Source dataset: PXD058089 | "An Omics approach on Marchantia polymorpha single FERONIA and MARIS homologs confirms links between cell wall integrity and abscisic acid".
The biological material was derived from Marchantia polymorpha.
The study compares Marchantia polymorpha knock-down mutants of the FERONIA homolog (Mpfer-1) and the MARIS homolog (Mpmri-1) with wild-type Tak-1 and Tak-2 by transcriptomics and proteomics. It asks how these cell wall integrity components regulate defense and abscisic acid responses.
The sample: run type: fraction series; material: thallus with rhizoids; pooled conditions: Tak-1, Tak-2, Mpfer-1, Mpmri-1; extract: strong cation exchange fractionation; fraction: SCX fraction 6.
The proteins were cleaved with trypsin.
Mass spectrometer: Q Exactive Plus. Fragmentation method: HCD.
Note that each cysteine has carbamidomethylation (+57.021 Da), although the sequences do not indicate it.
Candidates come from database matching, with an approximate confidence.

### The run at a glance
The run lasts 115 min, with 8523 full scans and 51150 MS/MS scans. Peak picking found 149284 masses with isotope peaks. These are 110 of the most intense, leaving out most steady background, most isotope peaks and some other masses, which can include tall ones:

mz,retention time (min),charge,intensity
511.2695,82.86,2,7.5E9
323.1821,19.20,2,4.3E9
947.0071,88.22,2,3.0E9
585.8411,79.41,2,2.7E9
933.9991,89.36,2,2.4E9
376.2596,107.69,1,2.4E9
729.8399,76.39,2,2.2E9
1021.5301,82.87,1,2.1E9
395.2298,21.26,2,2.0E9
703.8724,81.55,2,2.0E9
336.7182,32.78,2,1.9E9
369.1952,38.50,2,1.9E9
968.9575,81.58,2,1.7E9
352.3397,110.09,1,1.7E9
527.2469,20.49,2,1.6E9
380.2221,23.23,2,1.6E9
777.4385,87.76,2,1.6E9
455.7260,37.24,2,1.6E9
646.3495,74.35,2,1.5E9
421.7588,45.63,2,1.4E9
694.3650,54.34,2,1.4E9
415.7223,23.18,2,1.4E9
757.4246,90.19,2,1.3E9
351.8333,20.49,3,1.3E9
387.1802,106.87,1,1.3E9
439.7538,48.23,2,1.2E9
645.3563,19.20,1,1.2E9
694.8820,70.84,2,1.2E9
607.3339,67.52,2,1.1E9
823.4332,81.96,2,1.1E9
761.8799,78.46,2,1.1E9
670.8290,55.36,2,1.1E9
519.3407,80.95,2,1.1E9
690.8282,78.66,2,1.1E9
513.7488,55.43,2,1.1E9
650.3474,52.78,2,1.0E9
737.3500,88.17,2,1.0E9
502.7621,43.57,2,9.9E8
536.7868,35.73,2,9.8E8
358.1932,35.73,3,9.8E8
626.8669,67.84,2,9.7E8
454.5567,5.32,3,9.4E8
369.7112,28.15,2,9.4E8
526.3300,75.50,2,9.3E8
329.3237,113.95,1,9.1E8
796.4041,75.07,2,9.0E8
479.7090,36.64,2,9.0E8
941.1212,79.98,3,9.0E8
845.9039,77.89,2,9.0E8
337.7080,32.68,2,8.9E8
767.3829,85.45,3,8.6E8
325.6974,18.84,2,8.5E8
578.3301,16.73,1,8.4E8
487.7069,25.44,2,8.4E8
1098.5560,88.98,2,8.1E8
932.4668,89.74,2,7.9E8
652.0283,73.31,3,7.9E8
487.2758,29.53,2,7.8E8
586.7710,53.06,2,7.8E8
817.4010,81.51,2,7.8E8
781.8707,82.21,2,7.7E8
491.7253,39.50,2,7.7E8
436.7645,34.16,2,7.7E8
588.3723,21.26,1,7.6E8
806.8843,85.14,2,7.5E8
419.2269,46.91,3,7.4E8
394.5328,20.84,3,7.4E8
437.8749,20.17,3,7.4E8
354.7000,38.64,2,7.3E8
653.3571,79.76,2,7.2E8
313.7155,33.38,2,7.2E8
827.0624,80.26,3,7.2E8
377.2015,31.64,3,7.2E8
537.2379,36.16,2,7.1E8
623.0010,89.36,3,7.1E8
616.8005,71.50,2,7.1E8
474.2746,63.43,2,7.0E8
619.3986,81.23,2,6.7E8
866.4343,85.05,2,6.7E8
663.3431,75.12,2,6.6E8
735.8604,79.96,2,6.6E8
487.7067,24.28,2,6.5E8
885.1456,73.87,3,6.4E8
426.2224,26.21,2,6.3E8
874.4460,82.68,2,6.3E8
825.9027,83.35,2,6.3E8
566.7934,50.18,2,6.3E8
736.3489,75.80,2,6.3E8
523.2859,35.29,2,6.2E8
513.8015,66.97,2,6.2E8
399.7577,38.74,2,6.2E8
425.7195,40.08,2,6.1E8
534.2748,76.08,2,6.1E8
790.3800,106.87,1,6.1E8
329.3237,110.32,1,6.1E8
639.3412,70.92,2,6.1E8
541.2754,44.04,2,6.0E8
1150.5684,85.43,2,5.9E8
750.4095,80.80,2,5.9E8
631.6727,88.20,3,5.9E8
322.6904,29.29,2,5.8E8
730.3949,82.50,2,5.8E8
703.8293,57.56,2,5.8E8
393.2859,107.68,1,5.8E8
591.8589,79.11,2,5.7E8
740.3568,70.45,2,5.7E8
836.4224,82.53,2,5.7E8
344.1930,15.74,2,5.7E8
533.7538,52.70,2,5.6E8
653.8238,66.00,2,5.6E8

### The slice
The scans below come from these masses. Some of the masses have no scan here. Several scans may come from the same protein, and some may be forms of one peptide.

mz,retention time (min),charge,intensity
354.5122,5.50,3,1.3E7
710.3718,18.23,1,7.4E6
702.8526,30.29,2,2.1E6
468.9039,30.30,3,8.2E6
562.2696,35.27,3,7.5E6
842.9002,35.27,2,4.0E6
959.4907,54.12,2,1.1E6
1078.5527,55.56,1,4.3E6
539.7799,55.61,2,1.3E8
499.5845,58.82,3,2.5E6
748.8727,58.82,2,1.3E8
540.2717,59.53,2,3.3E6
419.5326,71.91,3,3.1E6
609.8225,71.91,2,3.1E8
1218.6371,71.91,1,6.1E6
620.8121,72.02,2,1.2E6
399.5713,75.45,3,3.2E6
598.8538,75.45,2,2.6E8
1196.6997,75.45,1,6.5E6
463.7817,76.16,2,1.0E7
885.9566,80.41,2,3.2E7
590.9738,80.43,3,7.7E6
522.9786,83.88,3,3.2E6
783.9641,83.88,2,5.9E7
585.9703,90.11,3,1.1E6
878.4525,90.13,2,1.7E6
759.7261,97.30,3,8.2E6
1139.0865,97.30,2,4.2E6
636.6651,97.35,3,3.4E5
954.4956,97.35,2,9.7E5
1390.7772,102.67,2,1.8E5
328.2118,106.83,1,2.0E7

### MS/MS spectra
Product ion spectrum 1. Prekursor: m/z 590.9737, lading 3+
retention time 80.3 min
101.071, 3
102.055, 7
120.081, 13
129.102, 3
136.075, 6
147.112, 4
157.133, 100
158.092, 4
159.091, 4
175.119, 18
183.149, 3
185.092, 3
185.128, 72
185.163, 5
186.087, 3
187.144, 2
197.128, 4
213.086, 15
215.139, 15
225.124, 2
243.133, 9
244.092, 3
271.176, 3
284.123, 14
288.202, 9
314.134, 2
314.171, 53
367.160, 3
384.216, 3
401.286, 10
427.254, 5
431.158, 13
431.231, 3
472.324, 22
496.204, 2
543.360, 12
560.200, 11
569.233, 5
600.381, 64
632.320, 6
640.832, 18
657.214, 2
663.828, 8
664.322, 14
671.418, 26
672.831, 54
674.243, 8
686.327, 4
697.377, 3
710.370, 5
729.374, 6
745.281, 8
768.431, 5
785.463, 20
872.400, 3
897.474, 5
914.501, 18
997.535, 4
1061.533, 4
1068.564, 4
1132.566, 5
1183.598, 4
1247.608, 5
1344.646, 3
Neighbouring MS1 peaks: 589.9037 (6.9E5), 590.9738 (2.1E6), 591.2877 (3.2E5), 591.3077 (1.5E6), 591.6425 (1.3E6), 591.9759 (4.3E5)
Fragment matches: y1 = 175.119, y2 = 288.202, y3 = 401.286, y4 = 472.324, y5 = 543.360, y6 = 600.381, y7 = 671.418, y8 = 785.463, y9 = 914.501, y10 = 1061.533, y11 = 1132.566, y12 = 1247.608, y13 = 1344.646, y13^2 = 672.831, y14^2 = 729.374, b2 = 185.128, b3 = 314.171, b4 = 427.254, b7 = 710.370, y1-NH3 = 158.092, y2-NH3 = 271.176, y8-NH3 = 768.431, y9-NH3 = 897.474, y10-CH4SO = 997.535, y12-CH4SO = 1183.598, y13-CH4SO^2 = 640.832, y13-H2O^2 = 663.828, y13-NH3^2 = 664.322, y14-CH4SO^2 = 697.377, a2 = 157.133, PD-CO internal = 185.092, NA internal = 186.087, PD internal = 213.086, IE-CO internal = 215.139, IE-H2O internal = 225.124, IE internal = 243.133, EN internal = 244.092, PDA internal = 284.123, PDAM[+15.9949] internal = 431.158, PDAM[+15.9949]E internal = 560.200, PDAM[+15.9949]EN internal = 674.243, E immonium = 102.055
Leading candidate: AIELPDAM[+15.9949]ENAGAALIR (99%)
Protein: RuBisCO large subunit-binding protein subunit alpha, chloroplastic (AXG93_509s1240, A0A176WBB0)

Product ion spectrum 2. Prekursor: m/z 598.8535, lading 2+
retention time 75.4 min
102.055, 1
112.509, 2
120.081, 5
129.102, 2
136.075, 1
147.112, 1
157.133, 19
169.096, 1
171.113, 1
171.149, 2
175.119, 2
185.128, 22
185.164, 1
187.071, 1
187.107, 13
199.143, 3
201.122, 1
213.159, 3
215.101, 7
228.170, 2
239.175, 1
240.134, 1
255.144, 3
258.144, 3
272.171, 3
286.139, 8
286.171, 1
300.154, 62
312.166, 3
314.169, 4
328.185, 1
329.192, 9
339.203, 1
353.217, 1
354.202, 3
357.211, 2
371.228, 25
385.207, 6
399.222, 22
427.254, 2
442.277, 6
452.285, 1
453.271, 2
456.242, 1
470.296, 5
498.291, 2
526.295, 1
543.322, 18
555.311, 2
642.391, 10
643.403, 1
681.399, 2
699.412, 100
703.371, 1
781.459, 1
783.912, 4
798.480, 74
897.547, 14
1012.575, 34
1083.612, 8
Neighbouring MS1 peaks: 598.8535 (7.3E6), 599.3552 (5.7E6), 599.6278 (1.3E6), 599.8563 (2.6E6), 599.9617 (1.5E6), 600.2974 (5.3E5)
Fragment matches: y1 = 175.119, y2 = 272.171, y3 = 329.192, y4 = 442.277, y5 = 543.322, y6 = 642.391, y7 = 699.412, y8 = 798.480, y9 = 897.547, y10 = 1012.575, y11 = 1083.612, b2 = 185.128, b3 = 300.154, b4 = 399.222, b5 = 498.291, b6 = 555.311, y2-NH3 = 255.144, y3-NH3 = 312.166, y5-NH3 = 526.295, y7-H2O = 681.399, y8-NH3 = 781.459, a2 = 157.133, a4 = 371.228, a5 = 470.296, LG internal = 171.113, VV-CO internal = 171.149, AD internal = 187.071, DV-CO internal = 187.107, VV internal = 199.143, VT internal = 201.122, DV internal = 215.101, GVT-H2O internal = 240.134, GVT internal = 258.144, ADV internal = 286.139, DVV internal = 314.169, VGVT internal = 357.211, ADVV internal = 385.207
Leading candidate: LADVVGVTLGPR (99%)
Protein: RuBisCO large subunit-binding protein subunit alpha, chloroplastic (AXG93_509s1240, A0A176WBB0)

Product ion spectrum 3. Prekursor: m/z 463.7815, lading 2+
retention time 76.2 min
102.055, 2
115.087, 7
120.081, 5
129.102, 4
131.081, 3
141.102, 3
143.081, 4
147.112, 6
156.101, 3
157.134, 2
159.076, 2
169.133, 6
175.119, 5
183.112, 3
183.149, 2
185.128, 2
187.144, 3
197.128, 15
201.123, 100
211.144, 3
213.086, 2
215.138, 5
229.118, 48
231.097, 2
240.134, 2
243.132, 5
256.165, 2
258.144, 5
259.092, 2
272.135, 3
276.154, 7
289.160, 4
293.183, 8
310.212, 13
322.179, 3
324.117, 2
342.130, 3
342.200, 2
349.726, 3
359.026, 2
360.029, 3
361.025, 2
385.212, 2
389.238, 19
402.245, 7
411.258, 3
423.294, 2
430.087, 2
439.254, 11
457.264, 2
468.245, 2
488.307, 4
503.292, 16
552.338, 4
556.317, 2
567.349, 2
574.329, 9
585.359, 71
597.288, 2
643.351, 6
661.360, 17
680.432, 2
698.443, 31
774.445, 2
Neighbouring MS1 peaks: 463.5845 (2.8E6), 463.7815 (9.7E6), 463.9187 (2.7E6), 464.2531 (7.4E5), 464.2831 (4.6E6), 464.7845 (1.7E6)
Fragment matches: y1 = 147.112, y2 = 276.154, y3 = 389.238, y4 = 488.307, y5 = 585.359, y5^2 = 293.183, y6 = 698.443, y6^2 = 349.726, b2 = 229.118, b3 = 342.200, b4 = 439.254, y1-H2O = 129.102, y2-H2O = 258.144, y5-H2O = 567.349, y6-H2O = 680.432, a2 = 201.123, a4 = 411.258, PV-CO internal = 169.133, IP-CO internal = 183.149, PV internal = 197.128, IP internal = 211.144, LE-CO internal = 215.138, LE internal = 243.132, IPV internal = 310.212, IIPV internal = 423.294, E immonium = 102.055
Leading candidate: DIIPVLEK (99%)
Protein: RuBisCO large subunit-binding protein subunit alpha, chloroplastic (AXG93_509s1240, A0A176WBB0)
Apparently also in the isolation window: AAIEETLSATLNR/3 at m/z 463.58, with b2 = 143.081, y1 = 175.119, b3 = 256.165, y2 = 289.160, y3 = 402.245, y4 = 503.292, y5 = 574.329, y6 = 661.360, y7 = 774.445

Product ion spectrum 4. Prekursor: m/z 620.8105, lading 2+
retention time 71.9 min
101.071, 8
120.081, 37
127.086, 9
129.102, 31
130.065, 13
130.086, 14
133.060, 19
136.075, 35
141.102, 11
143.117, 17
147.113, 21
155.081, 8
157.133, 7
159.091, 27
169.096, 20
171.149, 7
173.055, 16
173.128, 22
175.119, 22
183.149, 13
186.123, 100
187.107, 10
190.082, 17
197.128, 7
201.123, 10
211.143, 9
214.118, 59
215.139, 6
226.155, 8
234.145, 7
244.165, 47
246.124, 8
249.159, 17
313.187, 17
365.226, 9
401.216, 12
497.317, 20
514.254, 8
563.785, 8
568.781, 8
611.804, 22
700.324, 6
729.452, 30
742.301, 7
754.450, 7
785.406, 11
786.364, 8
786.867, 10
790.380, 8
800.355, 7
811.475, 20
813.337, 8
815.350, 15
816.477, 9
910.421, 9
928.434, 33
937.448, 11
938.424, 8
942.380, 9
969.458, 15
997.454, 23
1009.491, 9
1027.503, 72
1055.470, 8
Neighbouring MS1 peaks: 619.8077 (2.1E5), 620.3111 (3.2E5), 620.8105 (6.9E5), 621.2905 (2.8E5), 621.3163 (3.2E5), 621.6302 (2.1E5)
Fragment matches: y1 = 147.113, y2 = 244.165, y6 = 700.324, y7 = 815.350, y8 = 928.434, y9 = 1027.503, y9^2 = 514.254, y10^2 = 563.785, b2 = 214.118, b3 = 313.187, b9 = 997.454, y1-H2O = 129.102, y1-NH3 = 130.086, y2-H2O = 226.155, y8-H2O = 910.421, y9-H2O = 1009.491, a2 = 186.123, a9 = 969.458, parent-H2O^2 = 611.804, F immonium = 120.081
Leading candidate: NVVLDEFGTPK, carrying a sodium ion in place of a proton (+21.982 Da) at an undetermined site (90%)
Protein: RuBisCO large subunit-binding protein subunit alpha, chloroplastic (AXG93_509s1240, A0A176WBB0)

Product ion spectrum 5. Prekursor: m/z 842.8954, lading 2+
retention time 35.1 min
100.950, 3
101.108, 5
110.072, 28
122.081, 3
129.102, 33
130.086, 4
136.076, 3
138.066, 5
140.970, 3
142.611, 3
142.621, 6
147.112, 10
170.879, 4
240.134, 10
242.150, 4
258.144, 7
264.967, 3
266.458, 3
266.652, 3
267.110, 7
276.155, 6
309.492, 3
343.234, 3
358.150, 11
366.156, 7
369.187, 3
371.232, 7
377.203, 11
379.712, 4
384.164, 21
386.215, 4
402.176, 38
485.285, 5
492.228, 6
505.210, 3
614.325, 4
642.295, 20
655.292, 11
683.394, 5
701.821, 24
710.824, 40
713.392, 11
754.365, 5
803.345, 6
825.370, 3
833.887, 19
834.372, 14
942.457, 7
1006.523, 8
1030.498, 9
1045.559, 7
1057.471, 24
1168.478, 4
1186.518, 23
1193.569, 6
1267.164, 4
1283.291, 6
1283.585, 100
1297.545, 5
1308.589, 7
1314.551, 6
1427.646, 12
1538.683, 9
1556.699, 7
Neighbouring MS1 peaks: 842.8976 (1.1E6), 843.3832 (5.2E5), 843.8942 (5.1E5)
Fragment matches: y1 = 147.112, y2 = 276.155, y3 = 377.203, y4 = 492.228, y5 = 655.292, y6 = 754.365, y9 = 1057.471, y10 = 1186.518, y11 = 1314.551, y12 = 1427.646, y13 = 1556.699, b2 = 258.144, b3 = 371.232, b9 = 1030.498, b10 = 1193.569, b11 = 1308.589, b13 = 1538.683, y1-H2O = 129.102, y1-NH3 = 130.086, y10-H2O = 1168.478, y11-NH3 = 1297.545, b2-H2O = 240.134, a1 = 101.108, a3 = 343.234, parent-H2O^2 = 833.887, parent-NH3^2 = 834.372, Y immonium = 136.076
Leading candidate: KELQETDSVYDTEK (99%)
Protein: RuBisCO large subunit-binding protein subunit alpha, chloroplastic (AXG93_509s1240, A0A176WBB0)
Apparently also in the isolation window: YTHPEDNDVEVNPR/2 at m/z 842.88, with y3 = 386.215, b3 = 402.176, y4 = 485.285, y5 = 614.325, y6 = 713.392, y8 = 942.457, y11 = 1283.585

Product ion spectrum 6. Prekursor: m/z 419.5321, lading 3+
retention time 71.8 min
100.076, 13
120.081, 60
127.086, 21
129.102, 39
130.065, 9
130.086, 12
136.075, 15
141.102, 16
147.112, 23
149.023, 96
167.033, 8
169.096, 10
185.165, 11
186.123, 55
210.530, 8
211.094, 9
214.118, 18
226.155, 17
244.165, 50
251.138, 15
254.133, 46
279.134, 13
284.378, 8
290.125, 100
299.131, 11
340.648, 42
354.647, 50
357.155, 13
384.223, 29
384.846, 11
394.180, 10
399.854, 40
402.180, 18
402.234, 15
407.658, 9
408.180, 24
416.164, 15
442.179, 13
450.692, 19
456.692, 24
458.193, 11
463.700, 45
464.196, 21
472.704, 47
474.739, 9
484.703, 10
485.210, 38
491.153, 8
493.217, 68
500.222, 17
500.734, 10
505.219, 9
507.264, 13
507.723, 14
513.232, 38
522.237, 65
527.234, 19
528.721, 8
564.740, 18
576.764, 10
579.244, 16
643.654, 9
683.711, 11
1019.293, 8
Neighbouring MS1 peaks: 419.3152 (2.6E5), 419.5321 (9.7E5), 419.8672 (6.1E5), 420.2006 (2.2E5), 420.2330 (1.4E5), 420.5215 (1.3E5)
Compared with scan 4, the neutral mass is about 15.97 Da heavier. Shared peaks include that scan's b2, y1 and y2. Moved by the same mass, divided by the ion's charge: scan 4's y9^2 to 522.237.
Fragment matches: y1 = 147.112, y2 = 244.165, y4 = 402.234, y7^2 = 416.164, y8^2 = 472.704, y9^2 = 522.237, b2 = 214.118, b5 = 579.244, y1-H2O = 129.102, y1-NH3 = 130.086, y2-H2O = 226.155, y4-H2O = 384.223, y8-H2O^2 = 463.700, y8-NH3^2 = 464.196, y9-H2O^2 = 513.232, a2 = 186.123, F immonium = 120.081
Leading candidate: NVVLDEFGTPK with a calcium ion in place of two protons (+37.947 Da); the site is not settled (90%)
Protein: RuBisCO large subunit-binding protein subunit alpha, chloroplastic (AXG93_509s1240, A0A176WBB0)

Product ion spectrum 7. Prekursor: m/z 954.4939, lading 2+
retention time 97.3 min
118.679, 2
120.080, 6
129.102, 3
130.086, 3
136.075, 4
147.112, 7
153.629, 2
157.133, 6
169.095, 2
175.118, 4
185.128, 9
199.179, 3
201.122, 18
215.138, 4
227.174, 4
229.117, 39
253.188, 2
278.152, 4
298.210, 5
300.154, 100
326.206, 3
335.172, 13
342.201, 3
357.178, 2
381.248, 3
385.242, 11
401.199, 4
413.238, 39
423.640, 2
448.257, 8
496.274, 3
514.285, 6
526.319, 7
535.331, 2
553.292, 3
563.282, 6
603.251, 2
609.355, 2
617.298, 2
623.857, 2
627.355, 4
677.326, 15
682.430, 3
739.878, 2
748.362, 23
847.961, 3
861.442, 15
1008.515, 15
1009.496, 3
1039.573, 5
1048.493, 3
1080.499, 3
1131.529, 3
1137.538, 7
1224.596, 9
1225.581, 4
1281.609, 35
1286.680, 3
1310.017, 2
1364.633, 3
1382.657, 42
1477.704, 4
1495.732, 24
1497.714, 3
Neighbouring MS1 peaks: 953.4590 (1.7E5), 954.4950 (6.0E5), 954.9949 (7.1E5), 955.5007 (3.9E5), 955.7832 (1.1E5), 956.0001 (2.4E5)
Fragment matches: y1 = 147.112, y2 = 278.152, y3 = 335.172, y4 = 448.257, y5 = 563.282, y6 = 677.326, y7 = 748.362, y8 = 861.442, y9 = 1008.515, y11 = 1224.596, y12 = 1281.609, y13 = 1382.657, y14 = 1495.732, b2 = 229.117, b3 = 300.154, b4 = 413.238, b5 = 526.319, y1-H2O = 129.102, y1-NH3 = 130.086, y13-H2O = 1364.633, b6-H2O = 609.355, a2 = 201.122, a4 = 385.242, IA-CO internal = 157.133, IA internal = 185.128, IL-CO internal = 199.179, LT internal = 215.138, IL internal = 227.174, IAI internal = 298.210, F immonium = 120.080
Leading candidate: DIAILTGSEFLANDLGMK (99%)
Protein: RuBisCO large subunit-binding protein subunit alpha, chloroplastic (AXG93_509s1240, A0A176WBB0)

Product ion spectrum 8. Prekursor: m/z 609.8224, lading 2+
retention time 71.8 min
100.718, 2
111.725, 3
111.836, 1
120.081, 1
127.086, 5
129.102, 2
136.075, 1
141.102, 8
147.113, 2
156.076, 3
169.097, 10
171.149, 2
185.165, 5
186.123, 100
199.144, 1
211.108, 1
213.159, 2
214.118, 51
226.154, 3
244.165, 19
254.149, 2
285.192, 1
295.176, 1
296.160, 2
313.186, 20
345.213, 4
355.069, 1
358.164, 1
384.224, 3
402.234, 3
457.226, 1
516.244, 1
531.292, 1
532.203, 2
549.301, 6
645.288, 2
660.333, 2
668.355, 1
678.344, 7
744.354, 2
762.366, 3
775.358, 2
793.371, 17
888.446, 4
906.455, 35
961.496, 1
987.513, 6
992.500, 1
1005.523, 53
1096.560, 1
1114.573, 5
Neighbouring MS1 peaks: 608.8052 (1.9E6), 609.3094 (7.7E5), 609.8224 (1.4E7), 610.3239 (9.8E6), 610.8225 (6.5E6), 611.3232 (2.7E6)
Relative to scan 4, the neutral mass is about 21.98 Da lighter. The peaks in common include scan 4's b2, b3, y1 and y2. Shifted by that mass: that scan's y6 to 678.344, y7 to 793.371, y8 to 906.455, y9 to 1005.523.
Fragment matches: y1 = 147.113, y2 = 244.165, y3 = 345.213, y4 = 402.234, y5 = 549.301, y6 = 678.344, y7 = 793.371, y8 = 906.455, y9 = 1005.523, b2 = 214.118, b3 = 313.186, y1-H2O = 129.102, y2-H2O = 226.154, y4-H2O = 384.224, y5-H2O = 531.292, y6-H2O = 660.333, y7-H2O = 775.358, y8-H2O = 888.446, y9-H2O = 987.513, b3-H2O = 295.176, b3-NH3 = 296.160, a2 = 186.123, a3 = 285.192, VV-CO internal = 171.149, VL-CO internal = 185.165, VV internal = 199.144, VL internal = 213.159, VLDE internal = 457.226, F immonium = 120.081
Leading candidate: NVVLDEFGTPK (99%)
Protein: RuBisCO large subunit-binding protein subunit alpha, chloroplastic (AXG93_509s1240, A0A176WBB0)

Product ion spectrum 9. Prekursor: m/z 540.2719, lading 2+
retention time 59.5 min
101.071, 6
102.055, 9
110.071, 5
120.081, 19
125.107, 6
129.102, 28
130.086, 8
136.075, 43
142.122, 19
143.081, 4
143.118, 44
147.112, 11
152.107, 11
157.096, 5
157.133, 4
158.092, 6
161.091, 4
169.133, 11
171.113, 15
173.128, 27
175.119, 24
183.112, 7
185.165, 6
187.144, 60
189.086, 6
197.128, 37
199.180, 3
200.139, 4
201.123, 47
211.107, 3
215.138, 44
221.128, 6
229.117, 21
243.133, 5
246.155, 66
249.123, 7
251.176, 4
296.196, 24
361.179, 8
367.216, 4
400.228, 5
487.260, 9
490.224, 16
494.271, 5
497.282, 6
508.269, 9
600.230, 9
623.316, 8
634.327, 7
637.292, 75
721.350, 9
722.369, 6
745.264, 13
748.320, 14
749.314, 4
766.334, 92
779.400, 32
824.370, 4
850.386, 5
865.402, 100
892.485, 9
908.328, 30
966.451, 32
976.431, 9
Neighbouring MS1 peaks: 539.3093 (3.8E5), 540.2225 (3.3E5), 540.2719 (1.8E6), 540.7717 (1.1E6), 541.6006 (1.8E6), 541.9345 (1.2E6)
Fragment matches: y1 = 175.119, y2 = 246.155, y3 = 361.179, y4 = 490.224, y5 = 637.292, y6 = 766.334, y7 = 865.402, y8 = 966.451, b2 = 215.138, y1-NH3 = 158.092, y6-H2O = 748.320, y6-NH3 = 749.314, b2-H2O = 197.128, b3-H2O = 296.196, a2 = 187.144, TV-CO internal = 173.128, TV-H2O internal = 183.112, TV internal = 201.123, VE-H2O internal = 211.107, VE internal = 229.117, E immonium = 102.055, F immonium = 120.081
Leading candidate: LTVEFEN[+0.9840]AR (99%)
Protein: RuBisCO large subunit-binding protein subunit alpha, chloroplastic (AXG93_509s1240, A0A176WBB0)

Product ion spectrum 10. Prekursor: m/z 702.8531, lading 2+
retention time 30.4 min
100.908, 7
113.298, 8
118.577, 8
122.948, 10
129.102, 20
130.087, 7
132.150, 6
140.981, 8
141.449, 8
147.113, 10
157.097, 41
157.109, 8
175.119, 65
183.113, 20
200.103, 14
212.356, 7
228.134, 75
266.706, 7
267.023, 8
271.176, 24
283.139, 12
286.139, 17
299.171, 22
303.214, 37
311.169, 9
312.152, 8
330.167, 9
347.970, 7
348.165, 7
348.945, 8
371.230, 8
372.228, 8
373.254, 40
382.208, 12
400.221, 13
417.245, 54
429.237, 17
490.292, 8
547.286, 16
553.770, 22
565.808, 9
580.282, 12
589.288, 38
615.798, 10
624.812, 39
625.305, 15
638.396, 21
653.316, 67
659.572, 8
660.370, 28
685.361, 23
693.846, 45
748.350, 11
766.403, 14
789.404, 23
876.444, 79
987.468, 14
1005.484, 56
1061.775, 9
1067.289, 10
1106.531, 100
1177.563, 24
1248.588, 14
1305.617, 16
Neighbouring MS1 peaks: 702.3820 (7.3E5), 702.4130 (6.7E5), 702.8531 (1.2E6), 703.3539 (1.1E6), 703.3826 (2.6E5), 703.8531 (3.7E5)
Fragment matches: y1 = 147.113, y2 = 303.214, y4 = 547.286, y5 = 660.370, y6 = 789.404, y7 = 876.444, y8 = 1005.484, y9 = 1106.531, y9^2 = 553.770, y10 = 1177.563, y10^2 = 589.288, y11 = 1248.588, y11^2 = 624.812, y12 = 1305.617, y12^2 = 653.316, b2 = 157.097, b3 = 228.134, b4 = 299.171, b5 = 400.221, b10 = 987.468, y1-NH3 = 130.087, y10-H2O^2 = 580.282, y11-H2O^2 = 615.798, b5-H2O = 382.208, a2 = 129.102, a4 = 271.176, parent-H2O^2 = 693.846, GAA internal = 200.103, SEL-H2O internal = 312.152, SEL internal = 330.167
Leading candidate: VGAATESELEDRK (99%)
Protein: RuBisCO large subunit-binding protein subunit alpha, chloroplastic (AXG93_509s1240, A0A176WBB0)

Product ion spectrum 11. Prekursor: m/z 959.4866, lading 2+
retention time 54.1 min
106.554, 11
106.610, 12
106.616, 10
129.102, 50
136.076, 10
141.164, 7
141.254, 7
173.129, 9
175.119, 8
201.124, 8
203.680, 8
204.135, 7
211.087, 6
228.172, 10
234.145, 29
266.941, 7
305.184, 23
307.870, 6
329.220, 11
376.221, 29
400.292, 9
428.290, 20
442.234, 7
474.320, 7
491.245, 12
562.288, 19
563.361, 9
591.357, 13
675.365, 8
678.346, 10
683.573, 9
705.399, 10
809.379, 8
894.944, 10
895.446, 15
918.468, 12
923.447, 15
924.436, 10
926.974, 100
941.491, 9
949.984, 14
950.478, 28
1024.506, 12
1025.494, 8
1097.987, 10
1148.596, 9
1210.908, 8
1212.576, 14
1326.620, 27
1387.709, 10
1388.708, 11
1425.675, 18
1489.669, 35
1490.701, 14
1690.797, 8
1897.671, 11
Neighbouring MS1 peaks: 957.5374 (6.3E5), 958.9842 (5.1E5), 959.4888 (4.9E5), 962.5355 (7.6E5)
Fragment matches: y2 = 234.145, y3 = 305.184, y4 = 376.221, y5 = 491.245, y6 = 562.288, y7 = 675.365, y9 = 923.447, y10 = 1024.506, y12 = 1212.576, y13 = 1326.620, y14 = 1489.669, y17^2 = 894.944, b2 = 228.172, b3 = 329.220, b4 = 428.290, b5 = 591.357, b6 = 705.399, b12^2 = 678.346, y1-H2O = 129.102, a4 = 400.292, a5 = 563.361, parent-H2O^2 = 949.984, parent-NH3^2 = 950.478, VT-CO internal = 173.129, VT internal = 201.124, Y immonium = 136.076, y17^2 13C = 895.446
Leading candidate: KVTVYNSTTTM[+15.9949]IADAASK selected as M+1 (99%)
Protein: RuBisCO large subunit-binding protein subunit alpha, chloroplastic (AXG93_509s1240, A0A176WBB0)

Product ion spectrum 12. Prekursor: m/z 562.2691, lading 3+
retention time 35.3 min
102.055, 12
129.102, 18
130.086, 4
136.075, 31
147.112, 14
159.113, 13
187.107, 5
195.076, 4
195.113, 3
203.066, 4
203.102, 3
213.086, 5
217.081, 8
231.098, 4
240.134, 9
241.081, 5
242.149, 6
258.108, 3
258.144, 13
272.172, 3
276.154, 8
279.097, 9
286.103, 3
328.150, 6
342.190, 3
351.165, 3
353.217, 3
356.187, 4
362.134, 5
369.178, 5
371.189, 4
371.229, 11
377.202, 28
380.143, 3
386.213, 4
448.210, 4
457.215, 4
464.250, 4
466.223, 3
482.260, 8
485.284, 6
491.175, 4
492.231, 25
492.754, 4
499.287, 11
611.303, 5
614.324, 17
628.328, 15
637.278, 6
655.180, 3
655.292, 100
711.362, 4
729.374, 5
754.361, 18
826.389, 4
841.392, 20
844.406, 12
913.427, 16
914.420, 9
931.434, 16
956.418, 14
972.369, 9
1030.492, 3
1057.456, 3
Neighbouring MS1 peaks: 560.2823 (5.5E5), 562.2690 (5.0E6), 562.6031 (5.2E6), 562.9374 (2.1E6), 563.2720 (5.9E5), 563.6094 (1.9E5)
Same neutral mass as scan 5, in a different charge state and at about the same time. Recurring here: that scan's b2, b3, y1, y2, y3, y4, y5 and y6.
Fragment matches: y1 = 147.112, y2 = 276.154, y3 = 377.202, y4 = 492.231, y5 = 655.292, y5^2 = 328.150, y6 = 754.361, y7 = 841.392, y8 = 956.418, b2 = 258.144, b3 = 371.229, b4 = 499.287, b5 = 628.328, b6 = 729.374, b7 = 844.406, b8 = 931.434, b8^2 = 466.223, y1-H2O = 129.102, y1-NH3 = 130.086, y5-H2O = 637.278, b2-H2O = 240.134, b3-H2O = 353.217, b4-NH3 = 482.260, b5-NH3 = 611.303, b6-H2O = 711.362, b6-H2O^2 = 356.187, b7-H2O = 826.389, b8-H2O = 913.427, b8-H2O^2 = 457.215, SV-CO internal = 159.113, SV internal = 187.107, DS internal = 203.066, ET-CO internal = 203.102, ET-H2O internal = 213.086, TD internal = 217.081, ET internal = 231.098, LQ internal = 242.149, QE internal = 258.108, YD internal = 279.097, YDT-H2O internal = 362.134, ELQ internal = 371.189, YDT internal = 380.143, E immonium = 102.055, Y immonium = 136.075
Leading candidate: KELQETDSVYDTEK (99%)
Protein: RuBisCO large subunit-binding protein subunit alpha, chloroplastic (AXG93_509s1240, A0A176WBB0)
Apparently also in the isolation window: YTHPEDNDVEVNPR/3 at m/z 562.26, with y2 = 272.172, y3 = 386.213, y4 = 485.284, y5 = 614.324, b8 = 972.369

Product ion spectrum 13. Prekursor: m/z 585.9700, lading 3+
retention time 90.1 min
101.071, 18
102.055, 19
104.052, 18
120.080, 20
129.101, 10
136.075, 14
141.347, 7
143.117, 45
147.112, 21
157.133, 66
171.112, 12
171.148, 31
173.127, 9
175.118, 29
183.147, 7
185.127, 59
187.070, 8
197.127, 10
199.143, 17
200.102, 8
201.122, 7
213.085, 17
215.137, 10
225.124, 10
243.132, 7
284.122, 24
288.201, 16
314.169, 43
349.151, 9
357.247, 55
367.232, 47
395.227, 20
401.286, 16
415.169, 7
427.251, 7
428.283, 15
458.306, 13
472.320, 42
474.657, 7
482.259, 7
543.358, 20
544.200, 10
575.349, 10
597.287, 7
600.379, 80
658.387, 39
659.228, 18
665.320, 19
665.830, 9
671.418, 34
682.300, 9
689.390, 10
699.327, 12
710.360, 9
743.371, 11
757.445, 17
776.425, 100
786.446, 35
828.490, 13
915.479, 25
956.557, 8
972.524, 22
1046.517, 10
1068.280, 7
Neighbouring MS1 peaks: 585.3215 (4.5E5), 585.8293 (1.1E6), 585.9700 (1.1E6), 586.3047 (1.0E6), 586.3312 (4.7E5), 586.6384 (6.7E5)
Compared with scan 1, this peptide measures about 15.01 Da lighter. Shared peaks include that scan's b7, y1, y2, y3, y4, y5, y6 and y7. Shifted by that mass, divided by the ion's charge: scan 1's y10 to 1046.517, y13^2 to 665.320.
Fragment matches: y1 = 175.118, y2 = 288.201, y3 = 401.286, y4 = 472.320, y5 = 543.358, y6 = 600.379, y7 = 671.418, y8 = 786.446, y9 = 915.479, y10 = 1046.517, y13^2 = 665.320, b2 = 185.127, b3 = 314.169, b4 = 427.251, b7 = 710.360, a2 = 157.133, AGA internal = 200.102, PDA internal = 284.122, PDAME internal = 544.200, PDAMEN[+0.9840] internal = 659.228, E immonium = 102.055, M immonium = 104.052
Leading candidate: AIELPDAMEN[+0.9840]AGAALIR (99%)
Protein: RuBisCO large subunit-binding protein subunit alpha, chloroplastic (AXG93_509s1240, A0A176WBB0)

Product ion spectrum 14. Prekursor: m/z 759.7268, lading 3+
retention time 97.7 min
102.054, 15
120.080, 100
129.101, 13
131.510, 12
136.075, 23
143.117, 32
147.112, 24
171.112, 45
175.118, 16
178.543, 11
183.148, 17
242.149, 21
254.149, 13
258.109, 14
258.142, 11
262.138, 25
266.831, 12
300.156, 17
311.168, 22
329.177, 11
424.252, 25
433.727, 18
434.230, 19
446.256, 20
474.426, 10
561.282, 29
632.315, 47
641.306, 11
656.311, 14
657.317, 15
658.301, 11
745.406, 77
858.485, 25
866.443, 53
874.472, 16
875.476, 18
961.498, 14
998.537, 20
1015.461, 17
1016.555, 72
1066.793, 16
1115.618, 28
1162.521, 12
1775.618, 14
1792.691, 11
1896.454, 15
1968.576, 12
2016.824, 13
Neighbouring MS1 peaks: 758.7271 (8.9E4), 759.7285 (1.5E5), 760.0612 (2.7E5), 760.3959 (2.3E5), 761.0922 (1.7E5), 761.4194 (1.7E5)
Fragment matches: y1 = 147.112, y2 = 262.138, y4 = 446.256, y5 = 561.282, y6 = 632.315, y7 = 745.406, y8 = 858.485, y10 = 1016.555, y11 = 1115.618, b2 = 171.112, b3 = 242.149, b4 = 329.177, b11 = 1015.461, b12 = 1162.521, y1-H2O = 129.101, y10-H2O = 998.537, b4-H2O = 311.168, b5-H2O = 424.252, a2 = 143.117, VAS internal = 258.142, E immonium = 102.054, F immonium = 120.080
Leading candidate: AVASISAGNDEFVGTLIADAIDK (99%)
Protein: RuBisCO large subunit-binding protein subunit alpha, chloroplastic (AXG93_509s1240, A0A176WBB0)

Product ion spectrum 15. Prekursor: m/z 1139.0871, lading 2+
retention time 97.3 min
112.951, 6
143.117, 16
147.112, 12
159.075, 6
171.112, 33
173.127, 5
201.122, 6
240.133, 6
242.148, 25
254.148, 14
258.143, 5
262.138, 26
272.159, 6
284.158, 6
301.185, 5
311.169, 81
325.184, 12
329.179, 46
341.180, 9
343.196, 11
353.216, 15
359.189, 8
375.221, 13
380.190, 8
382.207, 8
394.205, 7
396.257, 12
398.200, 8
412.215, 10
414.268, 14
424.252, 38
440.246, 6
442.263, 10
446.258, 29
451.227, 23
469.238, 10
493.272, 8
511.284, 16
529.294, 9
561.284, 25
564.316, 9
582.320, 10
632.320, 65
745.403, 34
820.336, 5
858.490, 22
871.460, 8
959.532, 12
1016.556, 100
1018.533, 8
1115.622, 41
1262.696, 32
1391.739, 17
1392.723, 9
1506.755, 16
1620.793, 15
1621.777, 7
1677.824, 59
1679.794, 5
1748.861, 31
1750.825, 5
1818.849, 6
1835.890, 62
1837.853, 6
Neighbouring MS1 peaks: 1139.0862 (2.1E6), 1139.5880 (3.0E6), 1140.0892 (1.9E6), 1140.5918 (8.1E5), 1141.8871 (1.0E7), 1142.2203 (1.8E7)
Same neutral mass as scan 14, in a different charge state and at about the same time. The peaks in common include that scan's y2, y4, y5, y6, y7, y8, y10 and y11.
Fragment matches: y1 = 147.112, y2 = 262.138, y3 = 375.221, y4 = 446.258, y5 = 561.284, y6 = 632.320, y7 = 745.403, y8 = 858.490, y9 = 959.532, y10 = 1016.556, y11 = 1115.622, y12 = 1262.696, y13 = 1391.739, y14 = 1506.755, y15 = 1620.793, y16 = 1677.824, y17 = 1748.861, y18 = 1835.890, b2 = 171.112, b3 = 242.148, b4 = 329.179, b5 = 442.263, b6 = 529.294, y18-NH3 = 1818.849, b4-H2O = 311.169, b5-H2O = 424.252, b6-H2O = 511.284, b7-H2O = 582.320, a2 = 143.117, a4 = 301.185, a5 = 414.268, AS internal = 159.075, SI-CO internal = 173.127, SI internal = 201.122, VAS-H2O internal = 240.133, ASI-H2O internal = 254.148, VAS internal = 258.143, ASI internal = 272.159, ASIS internal = 359.189
Leading candidate: AVASISAGNDEFVGTLIADAIDK (99%)
Protein: RuBisCO large subunit-binding protein subunit alpha, chloroplastic (AXG93_509s1240, A0A176WBB0)

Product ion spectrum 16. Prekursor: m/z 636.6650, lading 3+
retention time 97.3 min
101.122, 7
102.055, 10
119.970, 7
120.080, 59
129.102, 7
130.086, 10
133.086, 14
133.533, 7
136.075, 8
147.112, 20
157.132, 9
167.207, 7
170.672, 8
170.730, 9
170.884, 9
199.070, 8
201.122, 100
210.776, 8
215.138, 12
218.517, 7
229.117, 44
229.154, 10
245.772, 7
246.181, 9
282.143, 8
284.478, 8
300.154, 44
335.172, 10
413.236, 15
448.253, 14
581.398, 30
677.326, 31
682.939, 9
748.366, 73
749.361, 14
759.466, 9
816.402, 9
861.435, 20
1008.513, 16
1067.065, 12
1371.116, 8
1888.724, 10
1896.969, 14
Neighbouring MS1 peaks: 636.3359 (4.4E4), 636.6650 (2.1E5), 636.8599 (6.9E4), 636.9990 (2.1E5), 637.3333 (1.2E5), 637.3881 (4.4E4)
Same neutral mass as scan 7, in a different charge state and at about the same time. The peaks in common include that scan's b4, y1, y3, y4, y6, y7, y8 and y9.
Fragment matches: y1 = 147.112, y3 = 335.172, y4 = 448.253, y5^2 = 282.143, y6 = 677.326, y7 = 748.366, y8 = 861.435, y9 = 1008.513, b2 = 229.117, b3 = 300.154, b4 = 413.236, y1-H2O = 129.102, y1-NH3 = 130.086, a2 = 201.122, LT internal = 215.138, E immonium = 102.055, F immonium = 120.080
Leading candidate: DIAILTGSEFLANDLGMK (99%)
Protein: RuBisCO large subunit-binding protein subunit alpha, chloroplastic (AXG93_509s1240, A0A176WBB0)

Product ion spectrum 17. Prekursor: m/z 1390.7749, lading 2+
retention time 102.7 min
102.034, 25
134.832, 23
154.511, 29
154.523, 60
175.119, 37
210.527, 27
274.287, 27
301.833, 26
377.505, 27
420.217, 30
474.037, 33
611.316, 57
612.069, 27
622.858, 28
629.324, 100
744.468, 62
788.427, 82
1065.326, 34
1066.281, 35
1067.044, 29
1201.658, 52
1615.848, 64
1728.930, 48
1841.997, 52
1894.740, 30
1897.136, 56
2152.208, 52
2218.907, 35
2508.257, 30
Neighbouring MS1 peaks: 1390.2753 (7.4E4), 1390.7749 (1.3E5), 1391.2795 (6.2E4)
Fragment matches: y7 = 744.468, y12 = 1201.658, y16 = 1615.848, y17 = 1728.930, y18 = 1841.997, b6 = 629.324, b6-H2O = 611.316
Leading candidate: TTQLNAPLVIIAEDVSGEALATLVVNK selected as M+1 (60%)
Protein: RuBisCO large subunit-binding protein subunit alpha, chloroplastic (AXG93_509s1240, A0A176WBB0), if the peptide is right

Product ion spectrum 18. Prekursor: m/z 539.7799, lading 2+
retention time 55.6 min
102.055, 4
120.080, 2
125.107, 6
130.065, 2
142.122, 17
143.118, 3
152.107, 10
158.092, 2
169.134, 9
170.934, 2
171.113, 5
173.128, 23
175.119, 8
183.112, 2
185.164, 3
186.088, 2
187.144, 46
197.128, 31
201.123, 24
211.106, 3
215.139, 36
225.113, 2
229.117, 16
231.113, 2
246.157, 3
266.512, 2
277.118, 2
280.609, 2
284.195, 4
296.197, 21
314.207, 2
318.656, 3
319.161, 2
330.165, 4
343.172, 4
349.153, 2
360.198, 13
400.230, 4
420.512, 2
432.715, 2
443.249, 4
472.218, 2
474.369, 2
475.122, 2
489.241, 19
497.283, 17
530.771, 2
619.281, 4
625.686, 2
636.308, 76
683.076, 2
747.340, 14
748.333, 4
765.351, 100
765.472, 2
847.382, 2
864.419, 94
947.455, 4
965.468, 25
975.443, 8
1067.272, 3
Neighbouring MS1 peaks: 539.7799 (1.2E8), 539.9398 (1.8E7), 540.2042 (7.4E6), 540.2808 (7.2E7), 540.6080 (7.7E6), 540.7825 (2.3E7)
Against scan 9, this peptide measures about 0.98 Da lighter. Recurring here: that scan's b2, y1 and y2. Moved by the same mass: that scan's y3 to 360.198, y4 to 489.241, y5 to 636.308, y6 to 765.351, y7 to 864.419.
Fragment matches: y1 = 175.119, y2 = 246.157, y3 = 360.198, y4 = 489.241, y5 = 636.308, y5^2 = 318.656, y6 = 765.351, y7 = 864.419, y7^2 = 432.715, y8 = 965.468, b2 = 215.139, b3 = 314.207, b4 = 443.249, y1-NH3 = 158.092, y3-NH3 = 343.172, y4-NH3 = 472.218, y5-NH3 = 619.281, y6-H2O = 747.340, y8-H2O = 947.455, b2-H2O = 197.128, b3-H2O = 296.197, a2 = 187.144, parent-H2O^2 = 530.771, TV-CO internal = 173.128, TV-H2O internal = 183.112, NA internal = 186.088, TV internal = 201.123, VE-H2O internal = 211.106, VE internal = 229.117, EF internal = 277.118, TVE internal = 330.165, E immonium = 102.055, F immonium = 120.080
Leading candidate: LTVEFENAR (99%)
Protein: RuBisCO large subunit-binding protein subunit alpha, chloroplastic (AXG93_509s1240, A0A176WBB0)

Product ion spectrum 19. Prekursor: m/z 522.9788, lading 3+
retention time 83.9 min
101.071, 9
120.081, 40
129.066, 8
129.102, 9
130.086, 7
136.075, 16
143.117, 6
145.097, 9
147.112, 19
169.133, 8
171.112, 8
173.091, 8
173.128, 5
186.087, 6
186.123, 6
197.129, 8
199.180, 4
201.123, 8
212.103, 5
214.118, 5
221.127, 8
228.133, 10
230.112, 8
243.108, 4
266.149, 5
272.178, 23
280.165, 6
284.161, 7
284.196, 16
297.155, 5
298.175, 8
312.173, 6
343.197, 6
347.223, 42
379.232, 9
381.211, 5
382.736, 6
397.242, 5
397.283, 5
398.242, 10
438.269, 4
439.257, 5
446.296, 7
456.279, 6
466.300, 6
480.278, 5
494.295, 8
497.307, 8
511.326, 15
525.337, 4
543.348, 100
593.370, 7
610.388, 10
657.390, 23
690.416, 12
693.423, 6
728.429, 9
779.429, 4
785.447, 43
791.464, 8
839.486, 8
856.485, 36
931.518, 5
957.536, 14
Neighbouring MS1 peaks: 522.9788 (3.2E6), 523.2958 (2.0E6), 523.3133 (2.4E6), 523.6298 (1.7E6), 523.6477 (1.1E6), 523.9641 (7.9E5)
Fragment matches: y1 = 147.112, y3 = 347.223, y4 = 446.296, y5 = 543.348, y5^2 = 272.178, y6 = 657.390, y7 = 728.429, y8 = 785.447, y9 = 856.485, y10 = 957.536, b2 = 171.112, b3 = 284.196, b4 = 397.283, b5 = 511.326, b6 = 610.388, b9 = 839.486, y1-H2O = 129.102, y1-NH3 = 130.086, y5-H2O = 525.337, b5-NH3 = 494.295, b6-NH3 = 593.370, b7-H2O = 693.423, a2 = 143.117, AG-CO internal = 101.071, AG internal = 129.066, TA-CO internal = 145.097, PV-CO internal = 169.133, TA internal = 173.091, VT-CO internal = 173.128, AN internal = 186.087, NV-CO internal = 186.123, PV internal = 197.129, VT internal = 201.123, NP internal = 212.103, NV internal = 214.118, LN internal = 228.133, TAG internal = 230.112, GAN internal = 243.108, PVS-H2O internal = 266.149, PVS internal = 284.161, PVSI internal = 397.242
Leading candidate: LGLLNVTAGANPVSIK (99%)
Protein: RuBisCO large subunit-binding protein subunit alpha, chloroplastic (AXG93_509s1240, A0A176WBB0)

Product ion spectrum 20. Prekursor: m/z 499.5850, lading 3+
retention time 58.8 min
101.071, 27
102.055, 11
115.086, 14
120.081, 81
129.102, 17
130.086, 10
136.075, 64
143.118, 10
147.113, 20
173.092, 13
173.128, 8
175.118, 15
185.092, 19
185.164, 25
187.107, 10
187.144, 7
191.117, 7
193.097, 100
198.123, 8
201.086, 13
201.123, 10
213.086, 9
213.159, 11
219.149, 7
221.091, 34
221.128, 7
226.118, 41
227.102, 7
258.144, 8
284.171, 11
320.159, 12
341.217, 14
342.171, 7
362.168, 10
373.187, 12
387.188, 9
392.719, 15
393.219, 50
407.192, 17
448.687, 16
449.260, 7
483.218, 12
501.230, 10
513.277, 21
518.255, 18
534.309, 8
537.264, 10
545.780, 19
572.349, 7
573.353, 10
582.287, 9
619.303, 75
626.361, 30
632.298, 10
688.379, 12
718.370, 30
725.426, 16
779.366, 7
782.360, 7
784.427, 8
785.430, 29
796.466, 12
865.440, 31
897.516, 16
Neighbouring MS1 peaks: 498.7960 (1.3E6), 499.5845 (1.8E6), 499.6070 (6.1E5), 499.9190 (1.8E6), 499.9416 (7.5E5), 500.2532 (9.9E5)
Fragment matches: y1 = 147.113, y4 = 518.255, y5 = 619.303, y6 = 718.370, y7 = 865.440, y9^2 = 545.780, b2 = 221.091, b3 = 320.159, b4 = 407.192, b6 = 632.298, b7 = 779.366, y1-H2O = 129.102, y1-NH3 = 130.086, y2-H2O = 258.144, y3-NH3 = 387.188, y4-NH3 = 501.230, y9-NH3^2 = 537.264, a2 = 193.097, VT-CO internal = 173.128, SP internal = 185.092, VS internal = 187.107, PQ-CO internal = 198.123, VT internal = 201.123, PQ internal = 226.118, PQF internal = 373.187, Q immonium = 101.071, E immonium = 102.055, F immonium = 120.081, Y immonium = 136.075
Leading candidate: GYVSPQFVTNQEK (99%)
Protein: RuBisCO large subunit-binding protein subunit alpha, chloroplastic (AXG93_509s1240, A0A176WBB0)

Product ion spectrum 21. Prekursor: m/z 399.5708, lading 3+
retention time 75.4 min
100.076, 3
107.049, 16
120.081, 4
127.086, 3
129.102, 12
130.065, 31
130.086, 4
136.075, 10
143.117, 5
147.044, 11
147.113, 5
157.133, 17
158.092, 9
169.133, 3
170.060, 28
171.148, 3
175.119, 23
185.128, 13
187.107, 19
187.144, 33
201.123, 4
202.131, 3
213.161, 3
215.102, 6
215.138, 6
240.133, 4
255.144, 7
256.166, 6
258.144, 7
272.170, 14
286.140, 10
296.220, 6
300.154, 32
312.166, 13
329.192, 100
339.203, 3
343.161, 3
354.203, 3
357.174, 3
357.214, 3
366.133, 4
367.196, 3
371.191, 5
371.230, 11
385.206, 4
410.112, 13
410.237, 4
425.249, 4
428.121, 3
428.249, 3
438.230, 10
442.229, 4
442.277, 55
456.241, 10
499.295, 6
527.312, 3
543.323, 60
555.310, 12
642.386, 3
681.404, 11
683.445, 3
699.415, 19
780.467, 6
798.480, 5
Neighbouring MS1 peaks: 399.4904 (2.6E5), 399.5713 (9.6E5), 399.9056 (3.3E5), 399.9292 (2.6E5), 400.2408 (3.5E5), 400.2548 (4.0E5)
Same neutral mass as scan 2, at another charge and at about the same time. Recurring here: scan 2's y1, y2, y3, y4, y5, y6, y7 and y8.
Fragment matches: y1 = 175.119, y2 = 272.170, y3 = 329.192, y4 = 442.277, y5 = 543.323, y6 = 642.386, y7 = 699.415, y8 = 798.480, b2 = 185.128, b3 = 300.154, b6 = 555.310, y1-NH3 = 158.092, y2-NH3 = 255.144, y3-NH3 = 312.166, y4-NH3 = 425.249, y7-H2O = 681.404, y8-H2O = 780.467, a2 = 157.133, DV-CO internal = 187.107, TL-CO internal = 187.144, VT internal = 201.123, DV internal = 215.102, TL internal = 215.138, GVT-H2O internal = 240.133, VVG internal = 256.166, GVT internal = 258.144, ADV internal = 286.140, VGVT internal = 357.214, DVVG internal = 371.191, GVTL internal = 371.230, ADVV internal = 385.206
Leading candidate: LADVVGVTLGPR (99%)
Protein: RuBisCO large subunit-binding protein subunit alpha, chloroplastic (AXG93_509s1240, A0A176WBB0)

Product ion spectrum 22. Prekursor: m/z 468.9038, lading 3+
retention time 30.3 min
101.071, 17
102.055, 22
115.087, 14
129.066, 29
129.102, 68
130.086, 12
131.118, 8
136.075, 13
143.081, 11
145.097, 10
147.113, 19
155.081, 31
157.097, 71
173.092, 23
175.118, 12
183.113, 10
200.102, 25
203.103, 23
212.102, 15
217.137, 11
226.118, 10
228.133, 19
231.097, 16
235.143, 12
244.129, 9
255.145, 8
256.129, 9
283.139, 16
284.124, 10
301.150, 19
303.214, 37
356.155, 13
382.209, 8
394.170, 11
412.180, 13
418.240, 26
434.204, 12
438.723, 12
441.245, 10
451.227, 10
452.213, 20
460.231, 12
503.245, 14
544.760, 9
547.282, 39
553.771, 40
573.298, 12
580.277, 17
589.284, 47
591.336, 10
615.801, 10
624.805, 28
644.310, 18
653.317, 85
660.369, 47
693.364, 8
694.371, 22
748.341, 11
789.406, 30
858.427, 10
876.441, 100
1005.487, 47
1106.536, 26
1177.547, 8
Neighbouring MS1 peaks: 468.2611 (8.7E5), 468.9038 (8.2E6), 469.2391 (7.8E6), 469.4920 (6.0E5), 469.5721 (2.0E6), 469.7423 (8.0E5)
Same neutral mass as scan 10, at another charge and at about the same time. Shared peaks include scan 10's y6, y7, y8, y9, y9^2, y10^2, y11^2 and y12^2.
Fragment matches: y1 = 147.113, y2 = 303.214, y3 = 418.240, y4 = 547.282, y5 = 660.369, y6 = 789.406, y7 = 876.441, y7^2 = 438.723, y8 = 1005.487, y8^2 = 503.245, y9 = 1106.536, y9^2 = 553.771, y10^2 = 589.284, y11^2 = 624.805, y12^2 = 653.317, b2 = 157.097, b3 = 228.133, b9 = 858.427, y1-NH3 = 130.086, y9-H2O^2 = 544.760, y10-H2O^2 = 580.277, y11-H2O^2 = 615.801, y12-H2O^2 = 644.310, b5-H2O = 382.209, a2 = 129.102, GA-CO internal = 101.071, AA-CO internal = 115.087, GA internal = 129.066, AA internal = 143.081, AT-CO internal = 145.097, AT-H2O internal = 155.081, AT internal = 173.092, GAA internal = 200.102, TE-CO internal = 203.103, AAT-H2O internal = 226.118, TE internal = 231.097, AAT internal = 244.129, GAAT internal = 301.150, E immonium = 102.055
Leading candidate: VGAATESELEDRK (99%)
Protein: RuBisCO large subunit-binding protein subunit alpha, chloroplastic (AXG93_509s1240, A0A176WBB0)

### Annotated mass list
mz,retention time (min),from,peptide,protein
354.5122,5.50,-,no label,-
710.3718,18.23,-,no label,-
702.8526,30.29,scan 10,VGAATESELEDRK,"RuBisCO large subunit-binding protein subunit alpha, chloroplastic (A0A176WBB0)"
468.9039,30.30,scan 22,VGAATESELEDRK,"RuBisCO large subunit-binding protein subunit alpha, chloroplastic (A0A176WBB0)"
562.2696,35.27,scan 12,KELQETDSVYDTEK,"RuBisCO large subunit-binding protein subunit alpha, chloroplastic (A0A176WBB0)"
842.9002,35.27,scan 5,KELQETDSVYDTEK,"RuBisCO large subunit-binding protein subunit alpha, chloroplastic (A0A176WBB0)"
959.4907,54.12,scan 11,KVTVYNSTTTM[+15.9949]IADAASK selected as M+1,"RuBisCO large subunit-binding protein subunit alpha, chloroplastic (A0A176WBB0)"
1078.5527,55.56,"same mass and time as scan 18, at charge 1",LTVEFENAR,"RuBisCO large subunit-binding protein subunit alpha, chloroplastic (A0A176WBB0)"
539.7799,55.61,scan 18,LTVEFENAR,"RuBisCO large subunit-binding protein subunit alpha, chloroplastic (A0A176WBB0)"
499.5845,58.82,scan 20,GYVSPQFVTNQEK,"RuBisCO large subunit-binding protein subunit alpha, chloroplastic (A0A176WBB0)"
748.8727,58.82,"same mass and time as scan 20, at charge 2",GYVSPQFVTNQEK,"RuBisCO large subunit-binding protein subunit alpha, chloroplastic (A0A176WBB0)"
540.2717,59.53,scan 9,LTVEFEN[+0.9840]AR,"RuBisCO large subunit-binding protein subunit alpha, chloroplastic (A0A176WBB0)"
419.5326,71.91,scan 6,"NVVLDEFGTPK and a calcium ion in place of two protons (+37.947 Da), position not fixed by the fragments","RuBisCO large subunit-binding protein subunit alpha, chloroplastic (A0A176WBB0)"
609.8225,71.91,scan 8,NVVLDEFGTPK,"RuBisCO large subunit-binding protein subunit alpha, chloroplastic (A0A176WBB0)"
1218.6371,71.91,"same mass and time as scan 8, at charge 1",NVVLDEFGTPK,"RuBisCO large subunit-binding protein subunit alpha, chloroplastic (A0A176WBB0)"
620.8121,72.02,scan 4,"NVVLDEFGTPK and a sodium ion in place of a proton (+21.982 Da), position not fixed by the fragments","RuBisCO large subunit-binding protein subunit alpha, chloroplastic (A0A176WBB0)"
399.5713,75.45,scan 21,LADVVGVTLGPR,"RuBisCO large subunit-binding protein subunit alpha, chloroplastic (A0A176WBB0)"
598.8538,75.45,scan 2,LADVVGVTLGPR,"RuBisCO large subunit-binding protein subunit alpha, chloroplastic (A0A176WBB0)"
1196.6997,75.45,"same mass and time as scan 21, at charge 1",LADVVGVTLGPR,"RuBisCO large subunit-binding protein subunit alpha, chloroplastic (A0A176WBB0)"
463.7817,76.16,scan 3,DIIPVLEK,"RuBisCO large subunit-binding protein subunit alpha, chloroplastic (A0A176WBB0)"
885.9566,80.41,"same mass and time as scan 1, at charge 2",AIELPDAM[+15.9949]ENAGAALIR,"RuBisCO large subunit-binding protein subunit alpha, chloroplastic (A0A176WBB0)"
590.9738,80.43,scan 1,AIELPDAM[+15.9949]ENAGAALIR,"RuBisCO large subunit-binding protein subunit alpha, chloroplastic (A0A176WBB0)"
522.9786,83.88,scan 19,LGLLNVTAGANPVSIK,"RuBisCO large subunit-binding protein subunit alpha, chloroplastic (A0A176WBB0)"
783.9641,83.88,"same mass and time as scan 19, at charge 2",LGLLNVTAGANPVSIK,"RuBisCO large subunit-binding protein subunit alpha, chloroplastic (A0A176WBB0)"
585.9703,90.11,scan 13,AIELPDAMEN[+0.9840]AGAALIR,"RuBisCO large subunit-binding protein subunit alpha, chloroplastic (A0A176WBB0)"
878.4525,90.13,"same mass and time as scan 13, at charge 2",AIELPDAMEN[+0.9840]AGAALIR,"RuBisCO large subunit-binding protein subunit alpha, chloroplastic (A0A176WBB0)"
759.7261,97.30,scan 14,AVASISAGNDEFVGTLIADAIDK,"RuBisCO large subunit-binding protein subunit alpha, chloroplastic (A0A176WBB0)"
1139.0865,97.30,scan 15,AVASISAGNDEFVGTLIADAIDK,"RuBisCO large subunit-binding protein subunit alpha, chloroplastic (A0A176WBB0)"
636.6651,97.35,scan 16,DIAILTGSEFLANDLGMK,"RuBisCO large subunit-binding protein subunit alpha, chloroplastic (A0A176WBB0)"
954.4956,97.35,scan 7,DIAILTGSEFLANDLGMK,"RuBisCO large subunit-binding protein subunit alpha, chloroplastic (A0A176WBB0)"
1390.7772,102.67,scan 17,TTQLNAPLVIIAEDVSGEALATLVVNK selected as M+1 (uncertain),"RuBisCO large subunit-binding protein subunit alpha, chloroplastic (A0A176WBB0), if the peptide is right"
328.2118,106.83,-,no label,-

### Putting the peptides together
- Scans 1, 2, 3, 4, 5, 6, 7, 8, 9, 10, 11, 12, 13, 14, 15, 16, 18, 19, 20, 21 and 22: 12 peptides of RuBisCO large subunit-binding protein subunit alpha, chloroplastic (AXG93_509s1240, A0A176WBB0). These scans cover residues 87-98, 101-111, 122-138, 165-180, 209-231, 261-282, 295-302, 354-371, 385-402, 414-427 and 444-456 of its 605 residues. Scan 17 may belong here too.